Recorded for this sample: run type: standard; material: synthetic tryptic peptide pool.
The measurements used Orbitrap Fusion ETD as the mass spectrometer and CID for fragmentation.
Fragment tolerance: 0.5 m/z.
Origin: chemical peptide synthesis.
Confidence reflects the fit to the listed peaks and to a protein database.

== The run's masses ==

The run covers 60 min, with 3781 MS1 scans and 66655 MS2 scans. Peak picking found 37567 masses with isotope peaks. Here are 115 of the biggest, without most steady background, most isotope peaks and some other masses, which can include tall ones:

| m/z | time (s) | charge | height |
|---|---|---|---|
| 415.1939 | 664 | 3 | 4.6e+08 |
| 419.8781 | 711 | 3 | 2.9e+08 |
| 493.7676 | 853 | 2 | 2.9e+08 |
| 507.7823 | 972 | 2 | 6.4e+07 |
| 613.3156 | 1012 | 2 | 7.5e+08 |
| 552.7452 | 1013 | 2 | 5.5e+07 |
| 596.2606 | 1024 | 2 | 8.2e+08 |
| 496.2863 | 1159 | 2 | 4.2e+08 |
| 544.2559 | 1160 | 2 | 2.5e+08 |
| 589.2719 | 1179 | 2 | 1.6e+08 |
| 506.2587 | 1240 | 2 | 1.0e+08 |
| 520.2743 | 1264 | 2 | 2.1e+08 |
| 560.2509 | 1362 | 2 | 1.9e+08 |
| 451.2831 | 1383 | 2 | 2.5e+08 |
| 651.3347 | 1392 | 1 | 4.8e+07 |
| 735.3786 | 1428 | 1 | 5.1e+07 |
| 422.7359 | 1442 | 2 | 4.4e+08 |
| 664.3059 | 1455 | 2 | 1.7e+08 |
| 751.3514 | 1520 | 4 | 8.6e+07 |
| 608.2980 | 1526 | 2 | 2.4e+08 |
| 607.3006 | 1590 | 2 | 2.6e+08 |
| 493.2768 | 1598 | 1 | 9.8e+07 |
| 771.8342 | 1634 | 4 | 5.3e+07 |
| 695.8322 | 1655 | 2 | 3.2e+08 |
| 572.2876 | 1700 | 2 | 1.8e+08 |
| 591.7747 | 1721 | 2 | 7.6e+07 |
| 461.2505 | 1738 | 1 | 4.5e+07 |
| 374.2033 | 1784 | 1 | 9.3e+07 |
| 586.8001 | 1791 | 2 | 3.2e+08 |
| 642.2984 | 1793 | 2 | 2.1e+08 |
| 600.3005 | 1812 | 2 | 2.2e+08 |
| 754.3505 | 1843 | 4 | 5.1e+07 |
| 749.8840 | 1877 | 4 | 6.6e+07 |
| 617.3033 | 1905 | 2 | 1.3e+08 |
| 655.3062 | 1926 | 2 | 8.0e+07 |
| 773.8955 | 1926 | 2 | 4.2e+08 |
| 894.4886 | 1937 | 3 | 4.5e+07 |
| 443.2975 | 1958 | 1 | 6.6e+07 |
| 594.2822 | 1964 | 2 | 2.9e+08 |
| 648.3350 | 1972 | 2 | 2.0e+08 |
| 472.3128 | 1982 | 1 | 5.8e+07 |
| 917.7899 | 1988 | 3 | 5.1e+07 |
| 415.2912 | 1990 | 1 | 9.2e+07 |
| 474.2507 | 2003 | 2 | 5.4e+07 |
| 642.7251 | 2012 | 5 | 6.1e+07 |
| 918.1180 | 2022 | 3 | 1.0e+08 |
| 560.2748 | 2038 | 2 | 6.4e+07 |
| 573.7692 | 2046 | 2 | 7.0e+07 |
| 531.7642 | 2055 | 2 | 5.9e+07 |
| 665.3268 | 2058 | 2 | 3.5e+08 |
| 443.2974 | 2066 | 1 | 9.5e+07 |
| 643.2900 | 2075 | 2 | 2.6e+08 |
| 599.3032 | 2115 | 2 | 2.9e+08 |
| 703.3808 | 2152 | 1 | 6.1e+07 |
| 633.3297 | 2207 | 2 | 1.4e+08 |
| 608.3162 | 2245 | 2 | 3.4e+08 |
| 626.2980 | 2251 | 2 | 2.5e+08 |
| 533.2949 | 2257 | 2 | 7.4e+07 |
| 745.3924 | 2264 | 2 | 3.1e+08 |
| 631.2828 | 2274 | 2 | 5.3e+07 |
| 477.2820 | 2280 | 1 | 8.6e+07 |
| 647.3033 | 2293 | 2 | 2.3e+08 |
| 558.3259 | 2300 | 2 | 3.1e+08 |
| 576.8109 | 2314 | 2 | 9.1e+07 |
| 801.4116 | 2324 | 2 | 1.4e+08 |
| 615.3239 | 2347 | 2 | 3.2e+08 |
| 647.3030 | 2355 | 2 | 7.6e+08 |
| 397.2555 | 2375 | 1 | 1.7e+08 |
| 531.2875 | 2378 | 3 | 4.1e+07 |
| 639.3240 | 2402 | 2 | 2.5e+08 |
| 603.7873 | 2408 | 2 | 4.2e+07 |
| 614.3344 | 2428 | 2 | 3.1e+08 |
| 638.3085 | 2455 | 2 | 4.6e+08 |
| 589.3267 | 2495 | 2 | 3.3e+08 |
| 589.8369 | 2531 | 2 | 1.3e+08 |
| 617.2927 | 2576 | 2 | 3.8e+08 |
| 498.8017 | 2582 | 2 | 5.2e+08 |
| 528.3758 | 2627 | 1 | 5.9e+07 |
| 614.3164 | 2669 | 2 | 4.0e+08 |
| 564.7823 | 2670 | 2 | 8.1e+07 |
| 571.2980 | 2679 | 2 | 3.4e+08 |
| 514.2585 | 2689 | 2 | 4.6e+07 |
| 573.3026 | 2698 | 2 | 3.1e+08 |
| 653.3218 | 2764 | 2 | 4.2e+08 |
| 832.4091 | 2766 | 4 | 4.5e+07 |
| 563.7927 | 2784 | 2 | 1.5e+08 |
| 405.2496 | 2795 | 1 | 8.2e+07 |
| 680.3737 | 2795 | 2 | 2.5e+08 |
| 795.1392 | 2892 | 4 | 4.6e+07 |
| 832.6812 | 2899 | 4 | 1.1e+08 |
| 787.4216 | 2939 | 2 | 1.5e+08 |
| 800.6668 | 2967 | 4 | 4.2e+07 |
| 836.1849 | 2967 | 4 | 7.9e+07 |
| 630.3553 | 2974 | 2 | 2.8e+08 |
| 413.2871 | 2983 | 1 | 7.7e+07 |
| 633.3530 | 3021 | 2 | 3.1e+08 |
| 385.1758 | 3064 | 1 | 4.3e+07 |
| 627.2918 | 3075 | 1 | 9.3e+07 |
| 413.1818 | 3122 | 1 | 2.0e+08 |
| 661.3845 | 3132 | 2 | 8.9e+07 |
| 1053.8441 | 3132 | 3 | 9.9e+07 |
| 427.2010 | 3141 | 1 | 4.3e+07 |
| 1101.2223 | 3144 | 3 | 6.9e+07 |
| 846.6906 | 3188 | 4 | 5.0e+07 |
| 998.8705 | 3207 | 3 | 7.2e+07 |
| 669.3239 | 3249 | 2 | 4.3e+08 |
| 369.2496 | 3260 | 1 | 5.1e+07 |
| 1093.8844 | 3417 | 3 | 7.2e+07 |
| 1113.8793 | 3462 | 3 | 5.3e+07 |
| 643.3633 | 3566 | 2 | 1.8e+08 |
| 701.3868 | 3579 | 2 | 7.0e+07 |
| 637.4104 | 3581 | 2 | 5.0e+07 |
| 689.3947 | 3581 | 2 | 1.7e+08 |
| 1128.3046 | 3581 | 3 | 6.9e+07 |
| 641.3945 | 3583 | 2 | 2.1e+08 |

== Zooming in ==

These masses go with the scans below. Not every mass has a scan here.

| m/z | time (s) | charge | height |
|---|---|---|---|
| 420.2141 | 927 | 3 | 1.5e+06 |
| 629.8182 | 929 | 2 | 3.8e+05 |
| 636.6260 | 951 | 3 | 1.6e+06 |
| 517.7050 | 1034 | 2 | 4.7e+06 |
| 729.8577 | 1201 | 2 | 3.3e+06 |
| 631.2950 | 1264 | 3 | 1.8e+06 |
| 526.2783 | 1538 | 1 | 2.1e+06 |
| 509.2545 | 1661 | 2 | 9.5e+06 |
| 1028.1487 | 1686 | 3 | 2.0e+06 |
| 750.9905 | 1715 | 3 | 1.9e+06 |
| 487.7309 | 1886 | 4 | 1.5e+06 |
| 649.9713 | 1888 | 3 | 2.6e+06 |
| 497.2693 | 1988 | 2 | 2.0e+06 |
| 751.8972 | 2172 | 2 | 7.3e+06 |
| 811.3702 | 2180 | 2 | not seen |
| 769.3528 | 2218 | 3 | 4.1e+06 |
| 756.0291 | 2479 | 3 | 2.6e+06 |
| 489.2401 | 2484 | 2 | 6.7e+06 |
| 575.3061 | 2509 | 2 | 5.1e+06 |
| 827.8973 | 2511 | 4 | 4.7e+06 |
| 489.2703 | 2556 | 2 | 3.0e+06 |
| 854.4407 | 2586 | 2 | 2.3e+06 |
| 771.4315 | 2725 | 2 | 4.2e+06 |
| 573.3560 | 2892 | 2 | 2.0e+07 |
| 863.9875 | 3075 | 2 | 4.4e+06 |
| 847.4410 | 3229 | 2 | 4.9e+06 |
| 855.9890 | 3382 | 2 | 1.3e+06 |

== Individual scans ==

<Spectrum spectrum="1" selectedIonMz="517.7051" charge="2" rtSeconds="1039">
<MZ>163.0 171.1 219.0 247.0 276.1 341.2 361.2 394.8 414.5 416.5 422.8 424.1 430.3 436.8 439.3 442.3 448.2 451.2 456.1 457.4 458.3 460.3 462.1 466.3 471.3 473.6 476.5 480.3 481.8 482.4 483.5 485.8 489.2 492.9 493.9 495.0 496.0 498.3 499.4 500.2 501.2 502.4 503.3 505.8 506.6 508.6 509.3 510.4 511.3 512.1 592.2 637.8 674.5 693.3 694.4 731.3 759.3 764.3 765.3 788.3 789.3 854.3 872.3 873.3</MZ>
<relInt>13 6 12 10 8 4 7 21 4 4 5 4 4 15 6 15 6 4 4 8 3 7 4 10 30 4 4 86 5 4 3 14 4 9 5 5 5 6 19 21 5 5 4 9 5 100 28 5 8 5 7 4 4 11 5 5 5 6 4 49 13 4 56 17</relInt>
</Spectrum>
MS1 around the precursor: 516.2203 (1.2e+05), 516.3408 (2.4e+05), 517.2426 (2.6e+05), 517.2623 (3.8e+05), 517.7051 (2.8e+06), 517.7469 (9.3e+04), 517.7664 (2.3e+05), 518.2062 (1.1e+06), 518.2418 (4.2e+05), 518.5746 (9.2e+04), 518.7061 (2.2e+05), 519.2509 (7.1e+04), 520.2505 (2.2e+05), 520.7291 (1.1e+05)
Matched peaks: 163.0 (y2); 219.0 (a2); 247.0 (b2); 276.1 (y3); 361.2 (b4); 394.8 (y9^2); 436.8 (b9^2); 471.3 (b10-H2O^2); 480.3 (b10^2); 498.3 (b5); 508.6 (precursor-H2O^2); 759.3 (b8); 788.3 (y9); 789.3 (y9 13C); 854.3 (b9-H2O); 872.3 (b9); 873.3 (b9 13C)
Leading candidate: DMGGHM(ox)GGLSG
Confidence in the match: 99%

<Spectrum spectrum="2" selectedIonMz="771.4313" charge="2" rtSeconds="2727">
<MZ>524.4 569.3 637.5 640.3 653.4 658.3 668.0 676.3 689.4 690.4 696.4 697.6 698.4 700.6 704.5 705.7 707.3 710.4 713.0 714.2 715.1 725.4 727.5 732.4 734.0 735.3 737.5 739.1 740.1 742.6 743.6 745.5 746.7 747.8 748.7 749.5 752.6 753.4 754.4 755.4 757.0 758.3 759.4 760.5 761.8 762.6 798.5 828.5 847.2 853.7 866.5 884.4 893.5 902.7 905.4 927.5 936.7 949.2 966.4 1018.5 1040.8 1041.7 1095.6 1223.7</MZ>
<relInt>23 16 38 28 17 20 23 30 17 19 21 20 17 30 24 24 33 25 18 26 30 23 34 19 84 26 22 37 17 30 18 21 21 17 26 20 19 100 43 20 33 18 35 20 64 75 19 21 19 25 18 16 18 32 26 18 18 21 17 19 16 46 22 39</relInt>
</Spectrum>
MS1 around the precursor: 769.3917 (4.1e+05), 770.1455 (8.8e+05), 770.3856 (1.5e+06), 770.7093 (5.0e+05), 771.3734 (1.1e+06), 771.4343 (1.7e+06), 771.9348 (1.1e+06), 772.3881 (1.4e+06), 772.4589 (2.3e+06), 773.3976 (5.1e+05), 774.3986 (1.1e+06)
Matched peaks: 524.4 (b5); 637.5 (b6); 689.4 (y6); 715.1 (y13^2); 734.0 (b13^2); 762.6 (precursor-H2O^2); 853.7 (b8); 905.4 (y8); 1018.5 (y9); 1095.6 (b10); 1223.7 (b11)
Leading candidate: LLIALLESNQQKDG
Confidence in the match: 99%

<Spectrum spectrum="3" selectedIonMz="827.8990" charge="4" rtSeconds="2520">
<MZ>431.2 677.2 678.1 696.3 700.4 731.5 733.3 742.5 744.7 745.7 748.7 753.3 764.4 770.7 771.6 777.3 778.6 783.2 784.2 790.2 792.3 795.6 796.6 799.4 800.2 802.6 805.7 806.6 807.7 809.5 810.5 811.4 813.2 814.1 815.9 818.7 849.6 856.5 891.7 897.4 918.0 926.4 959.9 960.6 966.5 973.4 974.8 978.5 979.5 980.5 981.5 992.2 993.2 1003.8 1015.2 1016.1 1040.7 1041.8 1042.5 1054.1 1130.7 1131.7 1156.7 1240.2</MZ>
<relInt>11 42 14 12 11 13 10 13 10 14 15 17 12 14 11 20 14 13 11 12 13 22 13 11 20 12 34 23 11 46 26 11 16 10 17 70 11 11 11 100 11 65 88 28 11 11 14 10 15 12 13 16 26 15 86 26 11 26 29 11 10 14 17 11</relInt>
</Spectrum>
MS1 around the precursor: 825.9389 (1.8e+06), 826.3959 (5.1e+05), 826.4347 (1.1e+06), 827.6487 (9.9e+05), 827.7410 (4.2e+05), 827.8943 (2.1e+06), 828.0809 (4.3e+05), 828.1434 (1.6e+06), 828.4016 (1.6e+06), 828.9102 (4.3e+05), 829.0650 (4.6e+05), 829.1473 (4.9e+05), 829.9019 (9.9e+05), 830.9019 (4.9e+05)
Matched peaks: 431.2 (b4); 677.2 (y18^3); 700.4 (y6); 805.7 (b15^2); 849.6 (y15^2); 897.4 (y24^3); 918.0 (y16^2); 926.4 (y25^3); 959.9 (y26^3); 966.5 (y17^2); 1015.2 (y18^2); 1240.2 (y22^2)
Leading candidate: SPFVTSPISMTMPPHGSLQGYQTYGHFPSR at M+1
Confidence in the match: 90%

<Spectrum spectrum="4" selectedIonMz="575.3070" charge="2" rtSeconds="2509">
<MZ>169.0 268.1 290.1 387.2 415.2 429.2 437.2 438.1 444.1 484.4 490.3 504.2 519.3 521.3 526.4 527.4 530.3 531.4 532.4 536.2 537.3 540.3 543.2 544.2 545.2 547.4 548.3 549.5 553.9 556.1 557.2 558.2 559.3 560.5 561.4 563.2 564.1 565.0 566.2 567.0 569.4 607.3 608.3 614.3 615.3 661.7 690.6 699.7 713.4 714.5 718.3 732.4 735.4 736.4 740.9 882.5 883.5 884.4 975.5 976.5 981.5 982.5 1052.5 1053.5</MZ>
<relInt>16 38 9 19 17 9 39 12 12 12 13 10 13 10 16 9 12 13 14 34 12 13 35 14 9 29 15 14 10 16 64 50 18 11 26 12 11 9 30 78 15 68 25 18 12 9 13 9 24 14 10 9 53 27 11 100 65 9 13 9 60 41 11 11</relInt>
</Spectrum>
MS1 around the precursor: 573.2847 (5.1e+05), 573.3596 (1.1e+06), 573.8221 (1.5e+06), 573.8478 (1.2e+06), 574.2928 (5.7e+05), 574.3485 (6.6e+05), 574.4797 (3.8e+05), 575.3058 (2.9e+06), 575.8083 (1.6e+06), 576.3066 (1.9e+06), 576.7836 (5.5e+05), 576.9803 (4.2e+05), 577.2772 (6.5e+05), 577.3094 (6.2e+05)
Matched peaks: 169.0 (b2); 268.1 (b3); 290.1 (y2); 387.2 (a4); 415.2 (b4); 437.2 (y3); 438.1 (y3 13C); 519.3 (y4-NH3); 536.2 (y4); 537.3 (y4 13C); 543.2 (b5); 544.2 (b5 13C); 566.2 (precursor-H2O^2); 607.3 (y5); 608.3 (y5 13C); 614.3 (b6); 713.4 (b7); 714.5 (b7 13C); 718.3 (y6-NH3); 735.4 (y6); 736.4 (y6 13C); 882.5 (y7); 883.5 (y7 13C); 975.5 (b9); 976.5 (b9 13C); 981.5 (y8); 982.5 (y8 13C); 1052.5 (y9)
Leading candidate: PAVFQAVFDR
Confidence in the match: 99%

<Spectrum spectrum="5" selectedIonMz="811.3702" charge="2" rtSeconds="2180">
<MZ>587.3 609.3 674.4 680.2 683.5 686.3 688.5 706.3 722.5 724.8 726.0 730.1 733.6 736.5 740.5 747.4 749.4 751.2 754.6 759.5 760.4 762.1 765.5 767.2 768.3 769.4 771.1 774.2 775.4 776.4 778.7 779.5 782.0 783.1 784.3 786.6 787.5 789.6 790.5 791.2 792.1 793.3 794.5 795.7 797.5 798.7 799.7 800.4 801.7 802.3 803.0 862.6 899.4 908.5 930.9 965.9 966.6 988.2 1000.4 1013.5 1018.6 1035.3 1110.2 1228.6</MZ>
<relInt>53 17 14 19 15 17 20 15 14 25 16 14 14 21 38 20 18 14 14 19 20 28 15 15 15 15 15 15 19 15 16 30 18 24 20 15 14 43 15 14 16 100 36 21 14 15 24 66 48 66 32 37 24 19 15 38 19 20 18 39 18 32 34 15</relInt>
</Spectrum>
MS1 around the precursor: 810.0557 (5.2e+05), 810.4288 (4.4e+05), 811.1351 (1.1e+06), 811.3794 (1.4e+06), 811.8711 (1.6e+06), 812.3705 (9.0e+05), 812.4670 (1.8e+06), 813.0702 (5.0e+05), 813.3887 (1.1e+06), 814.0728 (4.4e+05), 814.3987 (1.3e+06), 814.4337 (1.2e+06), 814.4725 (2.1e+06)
Matched peaks: 587.3 (y6); 609.3 (b5); 686.3 (y7); 688.5 (y13^2); 706.3 (b6-NH3); 800.4 (y8); 802.3 (precursor-H2O^2); 899.4 (y9); 1013.5 (y10); 1035.3 (b9); 1228.6 (y12)
Leading candidate: MDFSQNVNVSSLSGH
Confidence in the match: 99%

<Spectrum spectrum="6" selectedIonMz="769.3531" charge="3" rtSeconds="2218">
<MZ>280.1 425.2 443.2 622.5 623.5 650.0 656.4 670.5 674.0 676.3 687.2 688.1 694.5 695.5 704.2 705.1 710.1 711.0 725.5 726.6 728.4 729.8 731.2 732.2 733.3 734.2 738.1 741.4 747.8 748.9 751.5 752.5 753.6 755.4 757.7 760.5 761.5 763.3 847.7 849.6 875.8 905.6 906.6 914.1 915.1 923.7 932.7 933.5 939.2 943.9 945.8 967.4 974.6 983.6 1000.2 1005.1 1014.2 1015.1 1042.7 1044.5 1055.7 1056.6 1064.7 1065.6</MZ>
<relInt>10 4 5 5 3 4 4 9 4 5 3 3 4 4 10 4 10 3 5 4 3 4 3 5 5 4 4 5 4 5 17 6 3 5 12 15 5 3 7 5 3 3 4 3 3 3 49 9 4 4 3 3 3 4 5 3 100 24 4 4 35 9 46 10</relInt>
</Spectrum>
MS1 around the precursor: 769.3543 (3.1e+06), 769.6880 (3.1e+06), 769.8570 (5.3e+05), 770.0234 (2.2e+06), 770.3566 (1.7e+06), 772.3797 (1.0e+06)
Matched peaks: 280.1 (y2); 425.2 (y3-H2O); 443.2 (y3); 670.5 (b12^2); 704.2 (b19-H2O^3); 710.1 (b13-H2O^2 or b19^3); 741.4 (y6); 757.7 (y13^2); 932.7 (b17^2); 967.4 (y8); 1014.2 (b18^2); 1044.5 (b9); 1055.7 (b19-H2O^2); 1064.7 (b19^2)
Leading candidate: DILHLAEHDGTHPEQGLYTC(cam)
Confidence in the match: 99%

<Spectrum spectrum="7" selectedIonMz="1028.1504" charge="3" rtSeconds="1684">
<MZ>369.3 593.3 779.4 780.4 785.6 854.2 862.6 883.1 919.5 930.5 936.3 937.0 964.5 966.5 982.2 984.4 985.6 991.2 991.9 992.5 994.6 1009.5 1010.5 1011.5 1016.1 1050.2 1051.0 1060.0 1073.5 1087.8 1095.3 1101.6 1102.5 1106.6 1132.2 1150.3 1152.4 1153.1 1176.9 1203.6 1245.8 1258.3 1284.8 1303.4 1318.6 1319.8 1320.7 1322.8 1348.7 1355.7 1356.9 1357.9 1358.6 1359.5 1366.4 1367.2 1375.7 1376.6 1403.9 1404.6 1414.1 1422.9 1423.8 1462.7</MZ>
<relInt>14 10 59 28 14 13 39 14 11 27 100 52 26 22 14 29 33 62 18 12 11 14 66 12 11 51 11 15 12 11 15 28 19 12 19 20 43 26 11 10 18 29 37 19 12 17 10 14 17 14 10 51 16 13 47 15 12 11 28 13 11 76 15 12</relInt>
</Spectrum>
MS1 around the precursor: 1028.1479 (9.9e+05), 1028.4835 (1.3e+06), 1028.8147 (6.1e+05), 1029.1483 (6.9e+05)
Matched peaks: 593.3 (y5); 883.1 (b16^2); 919.5 (y8); 937.0 (y17^2); 984.4 (b9); 994.6 (y27^3); 1009.5 (b19-H2O^2); 1050.2 (y19^2); 1073.5 (b20-H2O^2); 1106.6 (y20^2); 1132.2 (b21^2); 1150.3 (y21^2); 1203.6 (y11-H2O); 1245.8 (b23^2); 1258.3 (y23^2); 1303.4 (b24^2); 1318.6 (y12); 1322.8 (y24^2); 1358.6 (y13-NH3); 1359.5 (y13-NH3 13C); 1366.4 (y25^2); 1375.7 (y13); 1376.6 (y13 13C); 1404.6 (b26^2); 1422.9 (y26^2); 1462.7 (y14)
Leading candidate: THLSESESLPEHC(cam)LSGPSSQVQVDTTEK
Confidence in the match: 99%

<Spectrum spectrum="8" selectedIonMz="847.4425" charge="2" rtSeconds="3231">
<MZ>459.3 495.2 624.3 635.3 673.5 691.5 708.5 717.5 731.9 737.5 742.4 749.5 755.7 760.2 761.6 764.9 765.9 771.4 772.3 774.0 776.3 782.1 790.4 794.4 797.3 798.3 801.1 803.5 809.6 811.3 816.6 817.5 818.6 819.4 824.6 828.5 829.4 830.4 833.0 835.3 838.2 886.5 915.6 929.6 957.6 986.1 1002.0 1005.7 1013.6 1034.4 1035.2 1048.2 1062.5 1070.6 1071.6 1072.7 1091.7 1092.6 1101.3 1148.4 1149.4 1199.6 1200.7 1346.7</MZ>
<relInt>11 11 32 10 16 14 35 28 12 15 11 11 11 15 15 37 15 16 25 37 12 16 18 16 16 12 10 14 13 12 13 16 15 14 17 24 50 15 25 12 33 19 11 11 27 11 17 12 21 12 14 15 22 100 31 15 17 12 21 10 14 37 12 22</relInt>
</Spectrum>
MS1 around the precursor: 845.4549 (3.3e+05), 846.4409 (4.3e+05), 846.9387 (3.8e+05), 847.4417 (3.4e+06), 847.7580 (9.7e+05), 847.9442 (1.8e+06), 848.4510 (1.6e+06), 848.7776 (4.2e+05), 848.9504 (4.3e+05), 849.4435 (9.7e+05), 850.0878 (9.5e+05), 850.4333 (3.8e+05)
Matched peaks: 495.2 (y4); 624.3 (y5); 737.5 (y6); 774.0 (b14^2); 790.4 (y7-H2O); 838.2 (precursor-H2O^2); 886.5 (b8); 957.6 (b9); 1070.6 (b10); 1071.6 (b10 13C); 1199.6 (b11); 1200.7 (b11 13C); 1346.7 (b12)
Leading candidate: GPLTFRDVAIEFSLE
Confidence in the match: 99%

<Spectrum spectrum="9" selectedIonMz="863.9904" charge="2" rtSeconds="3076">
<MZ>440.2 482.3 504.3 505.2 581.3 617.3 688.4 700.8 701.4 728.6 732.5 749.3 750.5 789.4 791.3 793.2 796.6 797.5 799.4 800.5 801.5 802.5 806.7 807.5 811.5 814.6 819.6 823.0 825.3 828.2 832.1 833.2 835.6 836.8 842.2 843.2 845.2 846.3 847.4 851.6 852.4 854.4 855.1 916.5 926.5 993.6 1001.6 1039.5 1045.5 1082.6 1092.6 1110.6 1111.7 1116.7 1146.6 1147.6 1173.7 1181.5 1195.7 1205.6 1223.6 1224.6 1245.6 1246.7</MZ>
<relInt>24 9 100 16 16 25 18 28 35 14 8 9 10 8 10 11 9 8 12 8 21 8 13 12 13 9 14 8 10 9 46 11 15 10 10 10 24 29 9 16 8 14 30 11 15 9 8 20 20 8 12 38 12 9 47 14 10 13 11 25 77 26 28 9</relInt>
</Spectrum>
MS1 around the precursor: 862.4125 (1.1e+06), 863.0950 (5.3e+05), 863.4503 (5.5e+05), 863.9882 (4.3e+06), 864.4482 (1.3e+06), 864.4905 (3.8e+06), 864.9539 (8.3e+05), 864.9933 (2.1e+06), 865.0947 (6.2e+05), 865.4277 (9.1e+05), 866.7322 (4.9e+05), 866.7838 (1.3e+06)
Matched peaks: 482.3 (b5); 504.3 (y4); 505.2 (y4 13C); 581.3 (b6); 617.3 (y5); 688.4 (y6); 801.5 (y7); 802.5 (y7 13C); 811.5 (b8); 855.1 (precursor-H2O^2); 916.5 (y8); 926.5 (b9); 1039.5 (b10); 1045.5 (y9); 1092.6 (b11-H2O); 1110.6 (b11); 1111.7 (b11 13C); 1146.6 (y10); 1147.6 (y10 13C); 1205.6 (b12-H2O); 1223.6 (b12); 1224.6 (b12 13C); 1245.6 (y11); 1246.7 (y11 13C)
Leading candidate: PGITLVTEDIALPLM(ox)K
Confidence in the match: 99%

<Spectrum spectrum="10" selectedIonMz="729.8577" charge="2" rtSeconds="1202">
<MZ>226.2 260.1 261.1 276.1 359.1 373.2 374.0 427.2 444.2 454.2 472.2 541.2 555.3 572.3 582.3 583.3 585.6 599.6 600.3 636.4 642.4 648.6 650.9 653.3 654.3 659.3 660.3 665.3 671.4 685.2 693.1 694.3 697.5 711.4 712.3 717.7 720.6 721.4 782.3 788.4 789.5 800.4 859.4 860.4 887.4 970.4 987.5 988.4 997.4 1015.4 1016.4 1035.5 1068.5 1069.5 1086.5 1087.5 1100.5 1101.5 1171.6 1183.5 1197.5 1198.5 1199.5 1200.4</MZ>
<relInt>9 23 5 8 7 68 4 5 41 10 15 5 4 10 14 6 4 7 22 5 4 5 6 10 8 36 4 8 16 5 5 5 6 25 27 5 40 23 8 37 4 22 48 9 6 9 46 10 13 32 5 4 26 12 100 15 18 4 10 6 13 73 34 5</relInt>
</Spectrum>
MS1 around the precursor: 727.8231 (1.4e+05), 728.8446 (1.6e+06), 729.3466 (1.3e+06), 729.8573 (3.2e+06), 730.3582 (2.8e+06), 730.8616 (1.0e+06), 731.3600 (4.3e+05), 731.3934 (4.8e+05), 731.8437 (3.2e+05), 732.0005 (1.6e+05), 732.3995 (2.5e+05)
Matched peaks: 260.1 (a3); 276.1 (y2); 359.1 (b4); 373.2 (y3); 374.0 (y3 13C); 427.2 (y4-NH3); 444.2 (y4); 454.2 (b5-H2O); 472.2 (b5); 555.3 (y5-NH3); 572.3 (y5); 582.3 (b6-H2O); 600.3 (b6); 650.9 (y12^2); 653.3 (b7-H2O); 659.3 (y6); 660.3 (y6 13C); 671.4 (b7); 720.6 (precursor-H2O^2); 782.3 (b8-H2O); 788.4 (y7); 789.5 (y7 13C); 800.4 (b8); 859.4 (y8); 860.4 (y8 13C); 887.4 (b9); 970.4 (y9-NH3); 987.5 (y9); 988.4 (y9 13C); 997.4 (b10-H2O); 1015.4 (b10); 1016.4 (b10 13C); 1068.5 (b11-H2O); 1086.5 (b11); 1087.5 (b11 13C); 1100.5 (y10); 1101.5 (y10 13C); 1171.6 (y11); 1183.5 (b12)
Leading candidate: TGEALQAESQAPKE
Confidence in the match: 99%

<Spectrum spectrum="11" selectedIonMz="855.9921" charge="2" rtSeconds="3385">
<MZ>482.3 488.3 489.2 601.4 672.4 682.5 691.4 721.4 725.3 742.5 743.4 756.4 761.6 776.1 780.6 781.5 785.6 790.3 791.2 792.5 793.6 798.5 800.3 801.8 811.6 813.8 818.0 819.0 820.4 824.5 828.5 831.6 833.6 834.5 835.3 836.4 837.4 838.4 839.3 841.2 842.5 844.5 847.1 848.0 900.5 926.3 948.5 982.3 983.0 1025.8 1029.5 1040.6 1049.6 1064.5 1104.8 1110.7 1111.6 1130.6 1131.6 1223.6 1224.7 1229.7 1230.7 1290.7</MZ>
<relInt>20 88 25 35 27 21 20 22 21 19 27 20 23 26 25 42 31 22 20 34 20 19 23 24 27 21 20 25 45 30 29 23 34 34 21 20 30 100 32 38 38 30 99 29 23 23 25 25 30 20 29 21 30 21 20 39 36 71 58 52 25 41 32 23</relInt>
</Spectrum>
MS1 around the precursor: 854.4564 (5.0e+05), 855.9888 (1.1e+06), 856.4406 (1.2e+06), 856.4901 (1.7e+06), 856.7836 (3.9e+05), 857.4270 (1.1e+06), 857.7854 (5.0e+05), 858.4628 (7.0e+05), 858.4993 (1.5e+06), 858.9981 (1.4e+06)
Against scan 9, this peptide measures about 16.00 Da lighter. The peaks in common include scan 9's b5, b8, b11 and b12. Shifted by that mass: scan 9's y4 to 488.3, y5 to 601.4, y6 to 672.4, y7 to 785.6, y8 to 900.5.
Matched peaks: 482.3 (b5); 488.3 (y4); 489.2 (y4 13C); 601.4 (y5); 672.4 (y6); 682.5 (b7); 785.6 (y7); 811.6 (b8); 847.1 (precursor-H2O^2); 900.5 (y8); 1029.5 (y9); 1110.7 (b11); 1130.6 (y10); 1131.6 (y10 13C); 1223.6 (b12); 1224.7 (b12 13C); 1229.7 (y11); 1230.7 (y11 13C)
Leading candidate: PGITLVTEDIALPLMK
Confidence in the match: 99%

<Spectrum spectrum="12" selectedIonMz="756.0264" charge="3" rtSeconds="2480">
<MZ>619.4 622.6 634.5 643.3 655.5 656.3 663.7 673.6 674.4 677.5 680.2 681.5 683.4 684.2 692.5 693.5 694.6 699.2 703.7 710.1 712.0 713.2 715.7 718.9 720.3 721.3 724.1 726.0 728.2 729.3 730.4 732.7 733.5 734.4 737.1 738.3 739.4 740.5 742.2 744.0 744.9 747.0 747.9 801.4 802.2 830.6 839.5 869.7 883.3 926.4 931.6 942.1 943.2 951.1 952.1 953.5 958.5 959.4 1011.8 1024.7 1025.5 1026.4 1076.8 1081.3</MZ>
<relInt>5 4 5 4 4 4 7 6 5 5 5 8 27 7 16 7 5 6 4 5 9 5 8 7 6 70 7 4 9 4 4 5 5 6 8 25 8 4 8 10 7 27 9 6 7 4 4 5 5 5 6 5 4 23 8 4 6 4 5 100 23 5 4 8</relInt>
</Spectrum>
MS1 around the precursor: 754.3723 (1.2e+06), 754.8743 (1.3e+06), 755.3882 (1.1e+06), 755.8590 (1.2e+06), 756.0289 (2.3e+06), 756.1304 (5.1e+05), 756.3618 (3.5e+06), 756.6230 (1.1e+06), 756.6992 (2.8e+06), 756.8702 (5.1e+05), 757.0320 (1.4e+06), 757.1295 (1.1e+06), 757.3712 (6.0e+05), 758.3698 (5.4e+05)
Matched peaks: 683.4 (b14-H2O^2 or b20^3); 692.5 (b14^2); 721.3 (b7); 738.3 (y14^2); 951.1 (b19^2); 1024.7 (b20^2); 1081.3 (b21^2)
Leading candidate: GDGPC(cam)HPAAGVNIHPVASYFLS
Confidence in the match: 60%

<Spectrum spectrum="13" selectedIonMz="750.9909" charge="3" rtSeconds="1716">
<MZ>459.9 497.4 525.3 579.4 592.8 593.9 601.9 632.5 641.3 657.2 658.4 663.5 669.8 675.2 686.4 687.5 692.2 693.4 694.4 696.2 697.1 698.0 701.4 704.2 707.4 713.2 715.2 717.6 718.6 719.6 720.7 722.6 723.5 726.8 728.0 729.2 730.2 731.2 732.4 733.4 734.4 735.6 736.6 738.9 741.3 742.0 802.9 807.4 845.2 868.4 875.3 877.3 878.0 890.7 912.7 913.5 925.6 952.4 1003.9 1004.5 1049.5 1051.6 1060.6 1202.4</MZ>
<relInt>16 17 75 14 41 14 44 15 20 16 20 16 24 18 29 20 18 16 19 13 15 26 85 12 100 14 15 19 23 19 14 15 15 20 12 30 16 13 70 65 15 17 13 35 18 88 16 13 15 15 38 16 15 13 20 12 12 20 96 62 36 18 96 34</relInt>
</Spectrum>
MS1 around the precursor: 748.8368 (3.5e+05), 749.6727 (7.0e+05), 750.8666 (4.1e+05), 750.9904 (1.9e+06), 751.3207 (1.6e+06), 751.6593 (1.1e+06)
Matched peaks: 525.3 (y9^2); 592.8 (y17^3 or b13-H2O^2); 601.9 (b13^2); 692.2 (b7); 707.4 (b21^3); 732.4 (y21^3); 845.2 (y16^2); 952.4 (y8); 1003.9 (b20^2); 1049.5 (y9); 1051.6 (b21-H2O^2); 1060.6 (b21^2); 1202.4 (b13)
Leading candidate: GSDTDSEHSAAGSPPC(cam)HSPELL
Confidence in the match: 90%

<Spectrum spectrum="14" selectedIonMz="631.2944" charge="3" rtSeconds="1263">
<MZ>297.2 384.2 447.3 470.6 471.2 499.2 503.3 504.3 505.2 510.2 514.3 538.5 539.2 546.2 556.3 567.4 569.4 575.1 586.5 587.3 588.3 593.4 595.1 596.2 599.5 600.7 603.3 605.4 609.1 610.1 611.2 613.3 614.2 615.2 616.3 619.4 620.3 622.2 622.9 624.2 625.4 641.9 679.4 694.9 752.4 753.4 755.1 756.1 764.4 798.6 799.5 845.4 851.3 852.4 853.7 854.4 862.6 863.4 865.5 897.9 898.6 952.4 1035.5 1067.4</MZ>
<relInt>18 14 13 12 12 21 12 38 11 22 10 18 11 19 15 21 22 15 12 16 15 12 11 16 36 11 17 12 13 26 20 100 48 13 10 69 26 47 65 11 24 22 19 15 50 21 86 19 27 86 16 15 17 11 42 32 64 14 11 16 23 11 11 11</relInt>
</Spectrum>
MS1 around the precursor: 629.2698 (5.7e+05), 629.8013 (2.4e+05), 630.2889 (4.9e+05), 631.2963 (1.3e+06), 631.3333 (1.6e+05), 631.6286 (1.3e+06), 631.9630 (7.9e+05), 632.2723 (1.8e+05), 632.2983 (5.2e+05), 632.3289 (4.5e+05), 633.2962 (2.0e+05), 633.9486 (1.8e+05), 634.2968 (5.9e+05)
Matched peaks: 297.2 (b3); 384.2 (b4); 504.3 (y4); 505.2 (y4 13C); 514.3 (b10^2); 625.4 (precursor-H2O^3); 641.9 (y11^2); 694.9 (b13^2); 755.1 (y13^2); 764.4 (y6); 798.6 (y14^2); 862.6 (y15^2); 865.5 (y7); 897.9 (y16^2); 952.4 (y8); 1067.4 (y9)
Leading candidate: PAQSPESKDSTEMSLER
Confidence in the match: 99%

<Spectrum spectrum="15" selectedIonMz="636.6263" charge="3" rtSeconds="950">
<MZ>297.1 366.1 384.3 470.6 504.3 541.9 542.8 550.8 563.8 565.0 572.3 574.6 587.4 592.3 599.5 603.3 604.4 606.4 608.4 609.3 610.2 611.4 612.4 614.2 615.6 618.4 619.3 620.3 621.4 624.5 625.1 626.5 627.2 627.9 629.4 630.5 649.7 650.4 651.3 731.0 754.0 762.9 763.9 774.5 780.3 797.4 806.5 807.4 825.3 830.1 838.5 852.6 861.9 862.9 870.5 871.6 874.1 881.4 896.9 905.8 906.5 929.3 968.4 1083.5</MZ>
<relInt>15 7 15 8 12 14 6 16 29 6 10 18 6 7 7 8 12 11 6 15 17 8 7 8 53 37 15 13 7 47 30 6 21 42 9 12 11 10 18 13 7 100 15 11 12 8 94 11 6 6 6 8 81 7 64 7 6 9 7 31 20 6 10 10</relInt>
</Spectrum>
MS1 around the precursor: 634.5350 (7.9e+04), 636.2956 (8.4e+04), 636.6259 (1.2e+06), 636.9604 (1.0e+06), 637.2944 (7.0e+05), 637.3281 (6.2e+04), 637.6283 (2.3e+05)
Relative to scan 14, the neutral mass is about 16.00 Da heavier. The peaks in common include scan 14's b3, b4 and y4. Moved by the same mass, divided by the ion's charge: that scan's y6 to 780.3, y7 to 881.4, y8 to 968.4, y9 to 1083.5, y11^2 to 649.7.
Matched peaks: 297.1 (b3); 366.1 (b4-H2O); 384.3 (b4); 470.6 (b9^2 or y12-H2O^3); 504.3 (y4); 592.3 (b6-H2O); 604.4 (y16^3); 606.4 (y10^2); 610.2 (b6); 611.4 (b6 13C); 629.4 (b12^2); 649.7 (y11^2); 651.3 (y5); 754.0 (y13-H2O^2); 762.9 (y13^2); 780.3 (y6); 806.5 (y14^2); 825.3 (b8); 870.5 (y15^2); 881.4 (y7); 896.9 (y16-H2O^2); 905.8 (y16^2); 968.4 (y8); 1083.5 (y9)
Leading candidate: PAQSPESKDSTEM(ox)SLER
Confidence in the match: 99%

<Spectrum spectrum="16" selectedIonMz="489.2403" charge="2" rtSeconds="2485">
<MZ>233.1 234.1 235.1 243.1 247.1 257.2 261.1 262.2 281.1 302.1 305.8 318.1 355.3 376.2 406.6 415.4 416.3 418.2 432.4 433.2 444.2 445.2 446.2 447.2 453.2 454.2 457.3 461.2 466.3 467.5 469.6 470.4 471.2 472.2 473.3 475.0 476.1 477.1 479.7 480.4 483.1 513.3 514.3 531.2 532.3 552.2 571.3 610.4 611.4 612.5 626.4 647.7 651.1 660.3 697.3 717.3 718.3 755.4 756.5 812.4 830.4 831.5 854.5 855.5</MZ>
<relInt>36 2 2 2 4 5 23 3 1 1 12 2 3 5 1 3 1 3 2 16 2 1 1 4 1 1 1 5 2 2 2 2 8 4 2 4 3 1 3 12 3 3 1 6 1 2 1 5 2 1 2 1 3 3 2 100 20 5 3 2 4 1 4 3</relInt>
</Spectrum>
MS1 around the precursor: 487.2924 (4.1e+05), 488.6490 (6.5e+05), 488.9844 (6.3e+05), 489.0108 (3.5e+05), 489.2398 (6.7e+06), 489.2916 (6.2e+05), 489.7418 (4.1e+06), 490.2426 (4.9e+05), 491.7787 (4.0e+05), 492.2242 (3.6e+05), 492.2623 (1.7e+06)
Matched peaks: 233.1 (a2); 261.1 (b2); 418.2 (y3); 447.2 (b4); 480.4 (precursor-H2O^2); 513.3 (y4-H2O); 531.2 (y4); 532.3 (y4 13C); 660.3 (y5); 717.3 (y6); 718.3 (y6 13C); 830.4 (y7); 831.5 (y7 13C)
Leading candidate: FLGELHDF
Confidence in the match: 99%

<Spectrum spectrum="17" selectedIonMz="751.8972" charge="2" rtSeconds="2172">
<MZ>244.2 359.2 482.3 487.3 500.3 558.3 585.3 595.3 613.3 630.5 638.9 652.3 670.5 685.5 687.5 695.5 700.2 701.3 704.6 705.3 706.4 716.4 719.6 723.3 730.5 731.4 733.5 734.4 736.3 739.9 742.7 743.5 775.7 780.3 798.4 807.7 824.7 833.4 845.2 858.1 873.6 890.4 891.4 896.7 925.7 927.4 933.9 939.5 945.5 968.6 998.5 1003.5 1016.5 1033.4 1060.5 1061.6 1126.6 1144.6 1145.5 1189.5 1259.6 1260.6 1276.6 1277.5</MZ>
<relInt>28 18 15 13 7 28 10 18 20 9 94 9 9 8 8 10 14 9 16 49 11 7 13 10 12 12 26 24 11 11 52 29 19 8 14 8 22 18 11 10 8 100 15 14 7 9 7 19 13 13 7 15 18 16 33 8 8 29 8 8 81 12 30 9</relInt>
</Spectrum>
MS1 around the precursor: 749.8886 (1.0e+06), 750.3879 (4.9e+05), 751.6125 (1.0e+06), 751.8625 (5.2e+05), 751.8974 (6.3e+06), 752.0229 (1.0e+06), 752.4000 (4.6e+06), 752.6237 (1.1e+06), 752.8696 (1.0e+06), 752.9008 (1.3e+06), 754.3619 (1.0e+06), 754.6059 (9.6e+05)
Matched peaks: 244.2 (y2); 359.2 (y3); 482.3 (b5-H2O); 487.3 (y4); 500.3 (b5); 558.3 (y5); 585.3 (a6); 595.3 (b6-H2O or y11^2); 613.3 (b6); 638.9 (y12^2); 652.3 (b7-H2O); 670.5 (b7); 687.5 (y6-H2O); 695.5 (y13^2); 705.3 (y6); 706.4 (y6 13C); 742.7 (precursor-H2O^2); 780.3 (b8-H2O); 798.4 (b8); 833.4 (y7); 890.4 (y8); 891.4 (y8 13C); 927.4 (b9-H2O); 945.5 (b9); 998.5 (b10-H2O); 1003.5 (y9); 1016.5 (b10); 1060.5 (y10); 1061.6 (y10 13C); 1126.6 (b11-H2O); 1144.6 (b11); 1145.5 (b11 13C); 1189.5 (y11); 1259.6 (b12); 1260.6 (b12 13C); 1276.6 (y12); 1277.5 (y12 13C)
Leading candidate: LISEGLGQFAQDPK
Confidence in the match: 99%

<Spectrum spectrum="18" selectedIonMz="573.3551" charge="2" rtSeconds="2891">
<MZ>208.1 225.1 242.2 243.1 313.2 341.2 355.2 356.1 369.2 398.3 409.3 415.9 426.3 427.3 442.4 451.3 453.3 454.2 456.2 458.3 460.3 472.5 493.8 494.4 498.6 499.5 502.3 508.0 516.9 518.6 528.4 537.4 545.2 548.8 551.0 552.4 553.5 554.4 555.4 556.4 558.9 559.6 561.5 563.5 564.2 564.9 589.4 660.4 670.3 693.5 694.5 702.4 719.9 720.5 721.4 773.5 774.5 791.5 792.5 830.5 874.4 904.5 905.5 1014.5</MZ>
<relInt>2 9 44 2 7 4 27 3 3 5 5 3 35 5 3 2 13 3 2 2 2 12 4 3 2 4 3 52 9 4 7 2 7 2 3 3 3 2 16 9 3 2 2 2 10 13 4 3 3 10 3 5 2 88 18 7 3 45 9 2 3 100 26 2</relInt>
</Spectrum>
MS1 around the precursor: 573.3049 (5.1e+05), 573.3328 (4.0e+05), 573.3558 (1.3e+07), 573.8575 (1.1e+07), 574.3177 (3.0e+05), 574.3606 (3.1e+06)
Matched peaks: 225.1 (b2-NH3); 242.2 (b2); 355.2 (b3); 356.1 (b3 13C); 398.3 (a4); 409.3 (b4-NH3); 426.3 (b4); 427.3 (b4 13C); 453.3 (y4); 454.2 (y4 13C); 472.5 (b9^2); 508.0 (b10^2); 516.9 (y10^2); 552.4 (y5); 564.2 (precursor-H2O^2); 693.5 (b7); 694.5 (b7 13C); 702.4 (y7-H2O); 720.5 (y7); 721.4 (y7 13C); 773.5 (y8-H2O); 774.5 (y8-H2O 13C); 791.5 (y8); 792.5 (y8 13C); 830.5 (b8); 904.5 (y9); 905.5 (y9 13C)
Leading candidate: IQLAPAVHLAL
Confidence in the match: 99%

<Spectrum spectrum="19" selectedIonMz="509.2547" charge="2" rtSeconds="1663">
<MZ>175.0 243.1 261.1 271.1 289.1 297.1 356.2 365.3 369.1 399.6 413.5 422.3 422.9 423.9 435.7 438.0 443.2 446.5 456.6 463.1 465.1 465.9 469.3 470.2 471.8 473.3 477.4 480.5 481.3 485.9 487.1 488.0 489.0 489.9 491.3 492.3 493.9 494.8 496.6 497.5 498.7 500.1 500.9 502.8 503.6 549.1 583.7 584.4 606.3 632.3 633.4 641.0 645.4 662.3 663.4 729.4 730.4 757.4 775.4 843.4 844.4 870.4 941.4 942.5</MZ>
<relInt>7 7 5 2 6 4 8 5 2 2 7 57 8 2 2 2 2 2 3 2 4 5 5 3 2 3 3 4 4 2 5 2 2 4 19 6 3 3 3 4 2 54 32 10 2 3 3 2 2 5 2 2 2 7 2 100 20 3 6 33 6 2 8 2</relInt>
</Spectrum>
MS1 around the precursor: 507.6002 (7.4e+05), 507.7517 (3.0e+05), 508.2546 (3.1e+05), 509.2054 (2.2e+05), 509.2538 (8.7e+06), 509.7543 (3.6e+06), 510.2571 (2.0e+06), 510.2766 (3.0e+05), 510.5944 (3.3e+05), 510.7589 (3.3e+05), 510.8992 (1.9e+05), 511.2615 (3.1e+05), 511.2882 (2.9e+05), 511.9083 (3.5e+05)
Matched peaks: 175.0 (b2); 243.1 (y2); 261.1 (a3); 271.1 (b3-H2O); 289.1 (b3); 356.2 (y3); 369.1 (b4-NH3); 422.3 (y7^2); 469.3 (y4); 500.1 (precursor-H2O^2); 632.3 (y5); 633.4 (y5 13C); 662.3 (b6); 663.4 (b6 13C); 729.4 (y6); 730.4 (y6 13C); 757.4 (b7-H2O); 775.4 (b7); 843.4 (y7)
Leading candidate: SSNPYLLSH
Confidence in the match: 99%

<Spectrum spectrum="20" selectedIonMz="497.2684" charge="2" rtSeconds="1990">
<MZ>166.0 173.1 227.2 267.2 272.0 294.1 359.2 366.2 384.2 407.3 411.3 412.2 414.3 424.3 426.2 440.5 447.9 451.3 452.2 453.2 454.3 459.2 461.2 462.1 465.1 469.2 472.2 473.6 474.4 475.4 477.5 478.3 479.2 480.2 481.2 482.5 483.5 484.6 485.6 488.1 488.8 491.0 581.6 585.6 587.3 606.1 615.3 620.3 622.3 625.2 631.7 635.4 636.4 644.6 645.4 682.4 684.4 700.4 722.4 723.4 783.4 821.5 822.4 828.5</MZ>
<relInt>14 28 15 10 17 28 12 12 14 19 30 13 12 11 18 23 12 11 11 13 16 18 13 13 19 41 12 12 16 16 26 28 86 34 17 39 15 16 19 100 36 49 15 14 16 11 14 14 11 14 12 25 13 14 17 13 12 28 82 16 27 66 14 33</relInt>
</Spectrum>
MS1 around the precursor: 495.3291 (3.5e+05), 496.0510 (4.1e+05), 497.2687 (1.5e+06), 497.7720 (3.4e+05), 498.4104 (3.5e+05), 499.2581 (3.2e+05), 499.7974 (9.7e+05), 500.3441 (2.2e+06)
Matched peaks: 166.0 (y1); 173.1 (b2); 272.0 (b3); 294.1 (y2); 359.2 (b4); 407.3 (y3); 411.3 (y7^2); 488.1 (precursor-H2O^2); 587.3 (b6); 635.4 (y5); 636.4 (y5 13C); 682.4 (b7-H2O); 700.4 (b7); 722.4 (y6); 723.4 (y6 13C); 821.5 (y7); 822.4 (y7 13C); 828.5 (b8)
Leading candidate: TAVSDILKM(ox)
Confidence in the match: 99%

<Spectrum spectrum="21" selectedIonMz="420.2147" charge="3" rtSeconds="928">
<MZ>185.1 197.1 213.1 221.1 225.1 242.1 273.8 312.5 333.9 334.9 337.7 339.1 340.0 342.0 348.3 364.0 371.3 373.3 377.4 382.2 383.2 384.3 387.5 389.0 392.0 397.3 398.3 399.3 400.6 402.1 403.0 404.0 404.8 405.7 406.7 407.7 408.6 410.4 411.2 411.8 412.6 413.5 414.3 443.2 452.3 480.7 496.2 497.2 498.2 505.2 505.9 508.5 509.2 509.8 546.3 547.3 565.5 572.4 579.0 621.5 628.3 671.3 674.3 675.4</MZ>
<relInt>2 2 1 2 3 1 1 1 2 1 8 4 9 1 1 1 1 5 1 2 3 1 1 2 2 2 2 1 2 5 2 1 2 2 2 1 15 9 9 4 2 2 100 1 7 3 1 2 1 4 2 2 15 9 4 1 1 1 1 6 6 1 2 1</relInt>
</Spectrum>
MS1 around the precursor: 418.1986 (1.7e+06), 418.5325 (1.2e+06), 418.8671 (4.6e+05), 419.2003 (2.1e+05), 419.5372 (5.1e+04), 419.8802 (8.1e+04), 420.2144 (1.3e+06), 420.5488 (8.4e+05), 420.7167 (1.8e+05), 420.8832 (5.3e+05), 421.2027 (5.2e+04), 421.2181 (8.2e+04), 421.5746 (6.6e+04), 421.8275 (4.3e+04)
Matched peaks: 225.1 (b2-NH3); 337.7 (y6^2); 340.0 (y11^3); 373.3 (y7^2); 383.2 (y3); 414.3 (precursor-H2O^3); 452.3 (y9^2); 480.7 (y10^2); 509.2 (y11^2); 546.3 (y4); 547.3 (y4 13C); 674.3 (y6); 675.4 (y6 13C)
Leading candidate: QLGGASAGAYHAR
Confidence in the match: 99%

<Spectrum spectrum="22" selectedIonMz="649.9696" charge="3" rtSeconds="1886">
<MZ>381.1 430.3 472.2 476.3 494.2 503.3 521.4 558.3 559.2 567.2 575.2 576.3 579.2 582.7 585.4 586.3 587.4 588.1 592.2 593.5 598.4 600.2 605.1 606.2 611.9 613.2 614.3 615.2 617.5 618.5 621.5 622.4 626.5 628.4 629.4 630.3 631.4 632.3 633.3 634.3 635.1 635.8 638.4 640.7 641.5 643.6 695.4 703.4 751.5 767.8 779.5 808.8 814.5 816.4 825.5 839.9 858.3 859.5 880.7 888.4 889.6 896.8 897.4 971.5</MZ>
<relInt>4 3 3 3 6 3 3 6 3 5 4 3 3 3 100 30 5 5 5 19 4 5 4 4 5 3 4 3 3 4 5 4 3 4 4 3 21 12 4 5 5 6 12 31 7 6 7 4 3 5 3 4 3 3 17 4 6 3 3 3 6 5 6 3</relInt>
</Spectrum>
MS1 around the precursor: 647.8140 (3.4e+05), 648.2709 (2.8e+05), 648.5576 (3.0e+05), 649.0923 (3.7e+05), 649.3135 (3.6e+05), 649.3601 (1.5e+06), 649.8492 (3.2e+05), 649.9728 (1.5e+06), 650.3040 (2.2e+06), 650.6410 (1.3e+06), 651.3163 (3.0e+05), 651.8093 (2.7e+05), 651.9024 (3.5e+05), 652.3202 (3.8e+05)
Matched peaks: 558.3 (y4); 559.2 (y4 13C); 593.5 (y14^3); 631.4 (y15^3); 695.4 (y5); 814.5 (b8); 825.5 (y13^2); 858.3 (y6); 859.5 (y6 13C); 971.5 (y7)
Leading candidate: GLKDESLAYIYHC(cam)QNH
Confidence in the match: 99%

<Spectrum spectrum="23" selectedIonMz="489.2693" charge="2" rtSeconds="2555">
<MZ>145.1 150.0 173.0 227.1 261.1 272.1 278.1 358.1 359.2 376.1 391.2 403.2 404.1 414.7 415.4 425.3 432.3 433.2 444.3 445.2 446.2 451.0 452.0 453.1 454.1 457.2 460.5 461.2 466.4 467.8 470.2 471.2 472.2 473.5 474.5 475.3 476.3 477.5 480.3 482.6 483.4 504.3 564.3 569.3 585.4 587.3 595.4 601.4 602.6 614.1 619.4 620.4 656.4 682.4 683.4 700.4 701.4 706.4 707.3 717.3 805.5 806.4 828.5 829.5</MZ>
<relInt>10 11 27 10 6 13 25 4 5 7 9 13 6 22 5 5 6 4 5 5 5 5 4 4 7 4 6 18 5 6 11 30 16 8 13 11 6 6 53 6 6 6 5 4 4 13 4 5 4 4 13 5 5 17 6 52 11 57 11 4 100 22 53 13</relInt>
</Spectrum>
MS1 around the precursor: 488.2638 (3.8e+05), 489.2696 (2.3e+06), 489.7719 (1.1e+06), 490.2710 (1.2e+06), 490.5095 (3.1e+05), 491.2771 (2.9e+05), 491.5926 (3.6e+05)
Compared with scan 20, this peptide measures about 16.00 Da lighter. Shared peaks include that scan's b2, b3, b4, b6, b7 and b8. Moved by the same mass: scan 20's y1 to 150.0, y2 to 278.1, y3 to 391.2, y5 to 619.4, y6 to 706.4.
Matched peaks: 145.1 (a2); 150.0 (y1); 173.0 (b2); 261.1 (y2-NH3); 272.1 (b3); 278.1 (y2); 359.2 (b4); 391.2 (y3); 403.2 (y7^2); 446.2 (a5); 480.3 (precursor-H2O^2); 504.3 (y4); 569.3 (b6-H2O); 587.3 (b6); 601.4 (y5-H2O); 619.4 (y5); 620.4 (y5 13C); 682.4 (b7-H2O); 683.4 (b7-H2O 13C); 700.4 (b7); 701.4 (b7 13C); 706.4 (y6); 707.3 (y6 13C); 805.5 (y7); 806.4 (y7 13C); 828.5 (b8); 829.5 (b8 13C)
Leading candidate: TAVSDILKM
Confidence in the match: 99%

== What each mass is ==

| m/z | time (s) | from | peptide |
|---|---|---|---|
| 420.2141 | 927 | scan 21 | QLGGASAGAYHAR |
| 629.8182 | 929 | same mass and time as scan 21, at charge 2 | QLGGASAGAYHAR |
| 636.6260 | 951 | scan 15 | PAQSPESKDSTEM(ox)SLER |
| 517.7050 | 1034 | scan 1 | DMGGHM(ox)GGLSG |
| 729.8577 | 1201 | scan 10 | TGEALQAESQAPKE |
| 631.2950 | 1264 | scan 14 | PAQSPESKDSTEMSLER |
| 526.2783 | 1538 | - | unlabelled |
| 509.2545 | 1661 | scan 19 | SSNPYLLSH |
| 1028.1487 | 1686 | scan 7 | THLSESESLPEHC(cam)LSGPSSQVQVDTTEK |
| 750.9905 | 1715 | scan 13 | GSDTDSEHSAAGSPPC(cam)HSPELL |
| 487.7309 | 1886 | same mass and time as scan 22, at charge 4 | GLKDESLAYIYHC(cam)QNH |
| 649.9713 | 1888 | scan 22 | GLKDESLAYIYHC(cam)QNH |
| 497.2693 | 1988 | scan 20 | TAVSDILKM(ox) |
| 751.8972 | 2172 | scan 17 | LISEGLGQFAQDPK |
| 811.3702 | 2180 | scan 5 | MDFSQNVNVSSLSGH |
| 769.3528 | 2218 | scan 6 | DILHLAEHDGTHPEQGLYTC(cam) |
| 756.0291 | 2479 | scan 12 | GDGPC(cam)HPAAGVNIHPVASYFLS (uncertain) |
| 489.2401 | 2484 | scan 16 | FLGELHDF |
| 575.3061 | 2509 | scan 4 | PAVFQAVFDR |
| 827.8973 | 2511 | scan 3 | SPFVTSPISMTMPPHGSLQGYQTYGHFPSR at M+1 |
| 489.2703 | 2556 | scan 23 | TAVSDILKM |
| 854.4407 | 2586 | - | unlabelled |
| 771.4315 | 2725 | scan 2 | LLIALLESNQQKDG |
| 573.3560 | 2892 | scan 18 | IQLAPAVHLAL |
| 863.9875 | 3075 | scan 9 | PGITLVTEDIALPLM(ox)K |
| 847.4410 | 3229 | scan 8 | GPLTFRDVAIEFSLE |
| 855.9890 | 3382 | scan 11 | PGITLVTEDIALPLMK |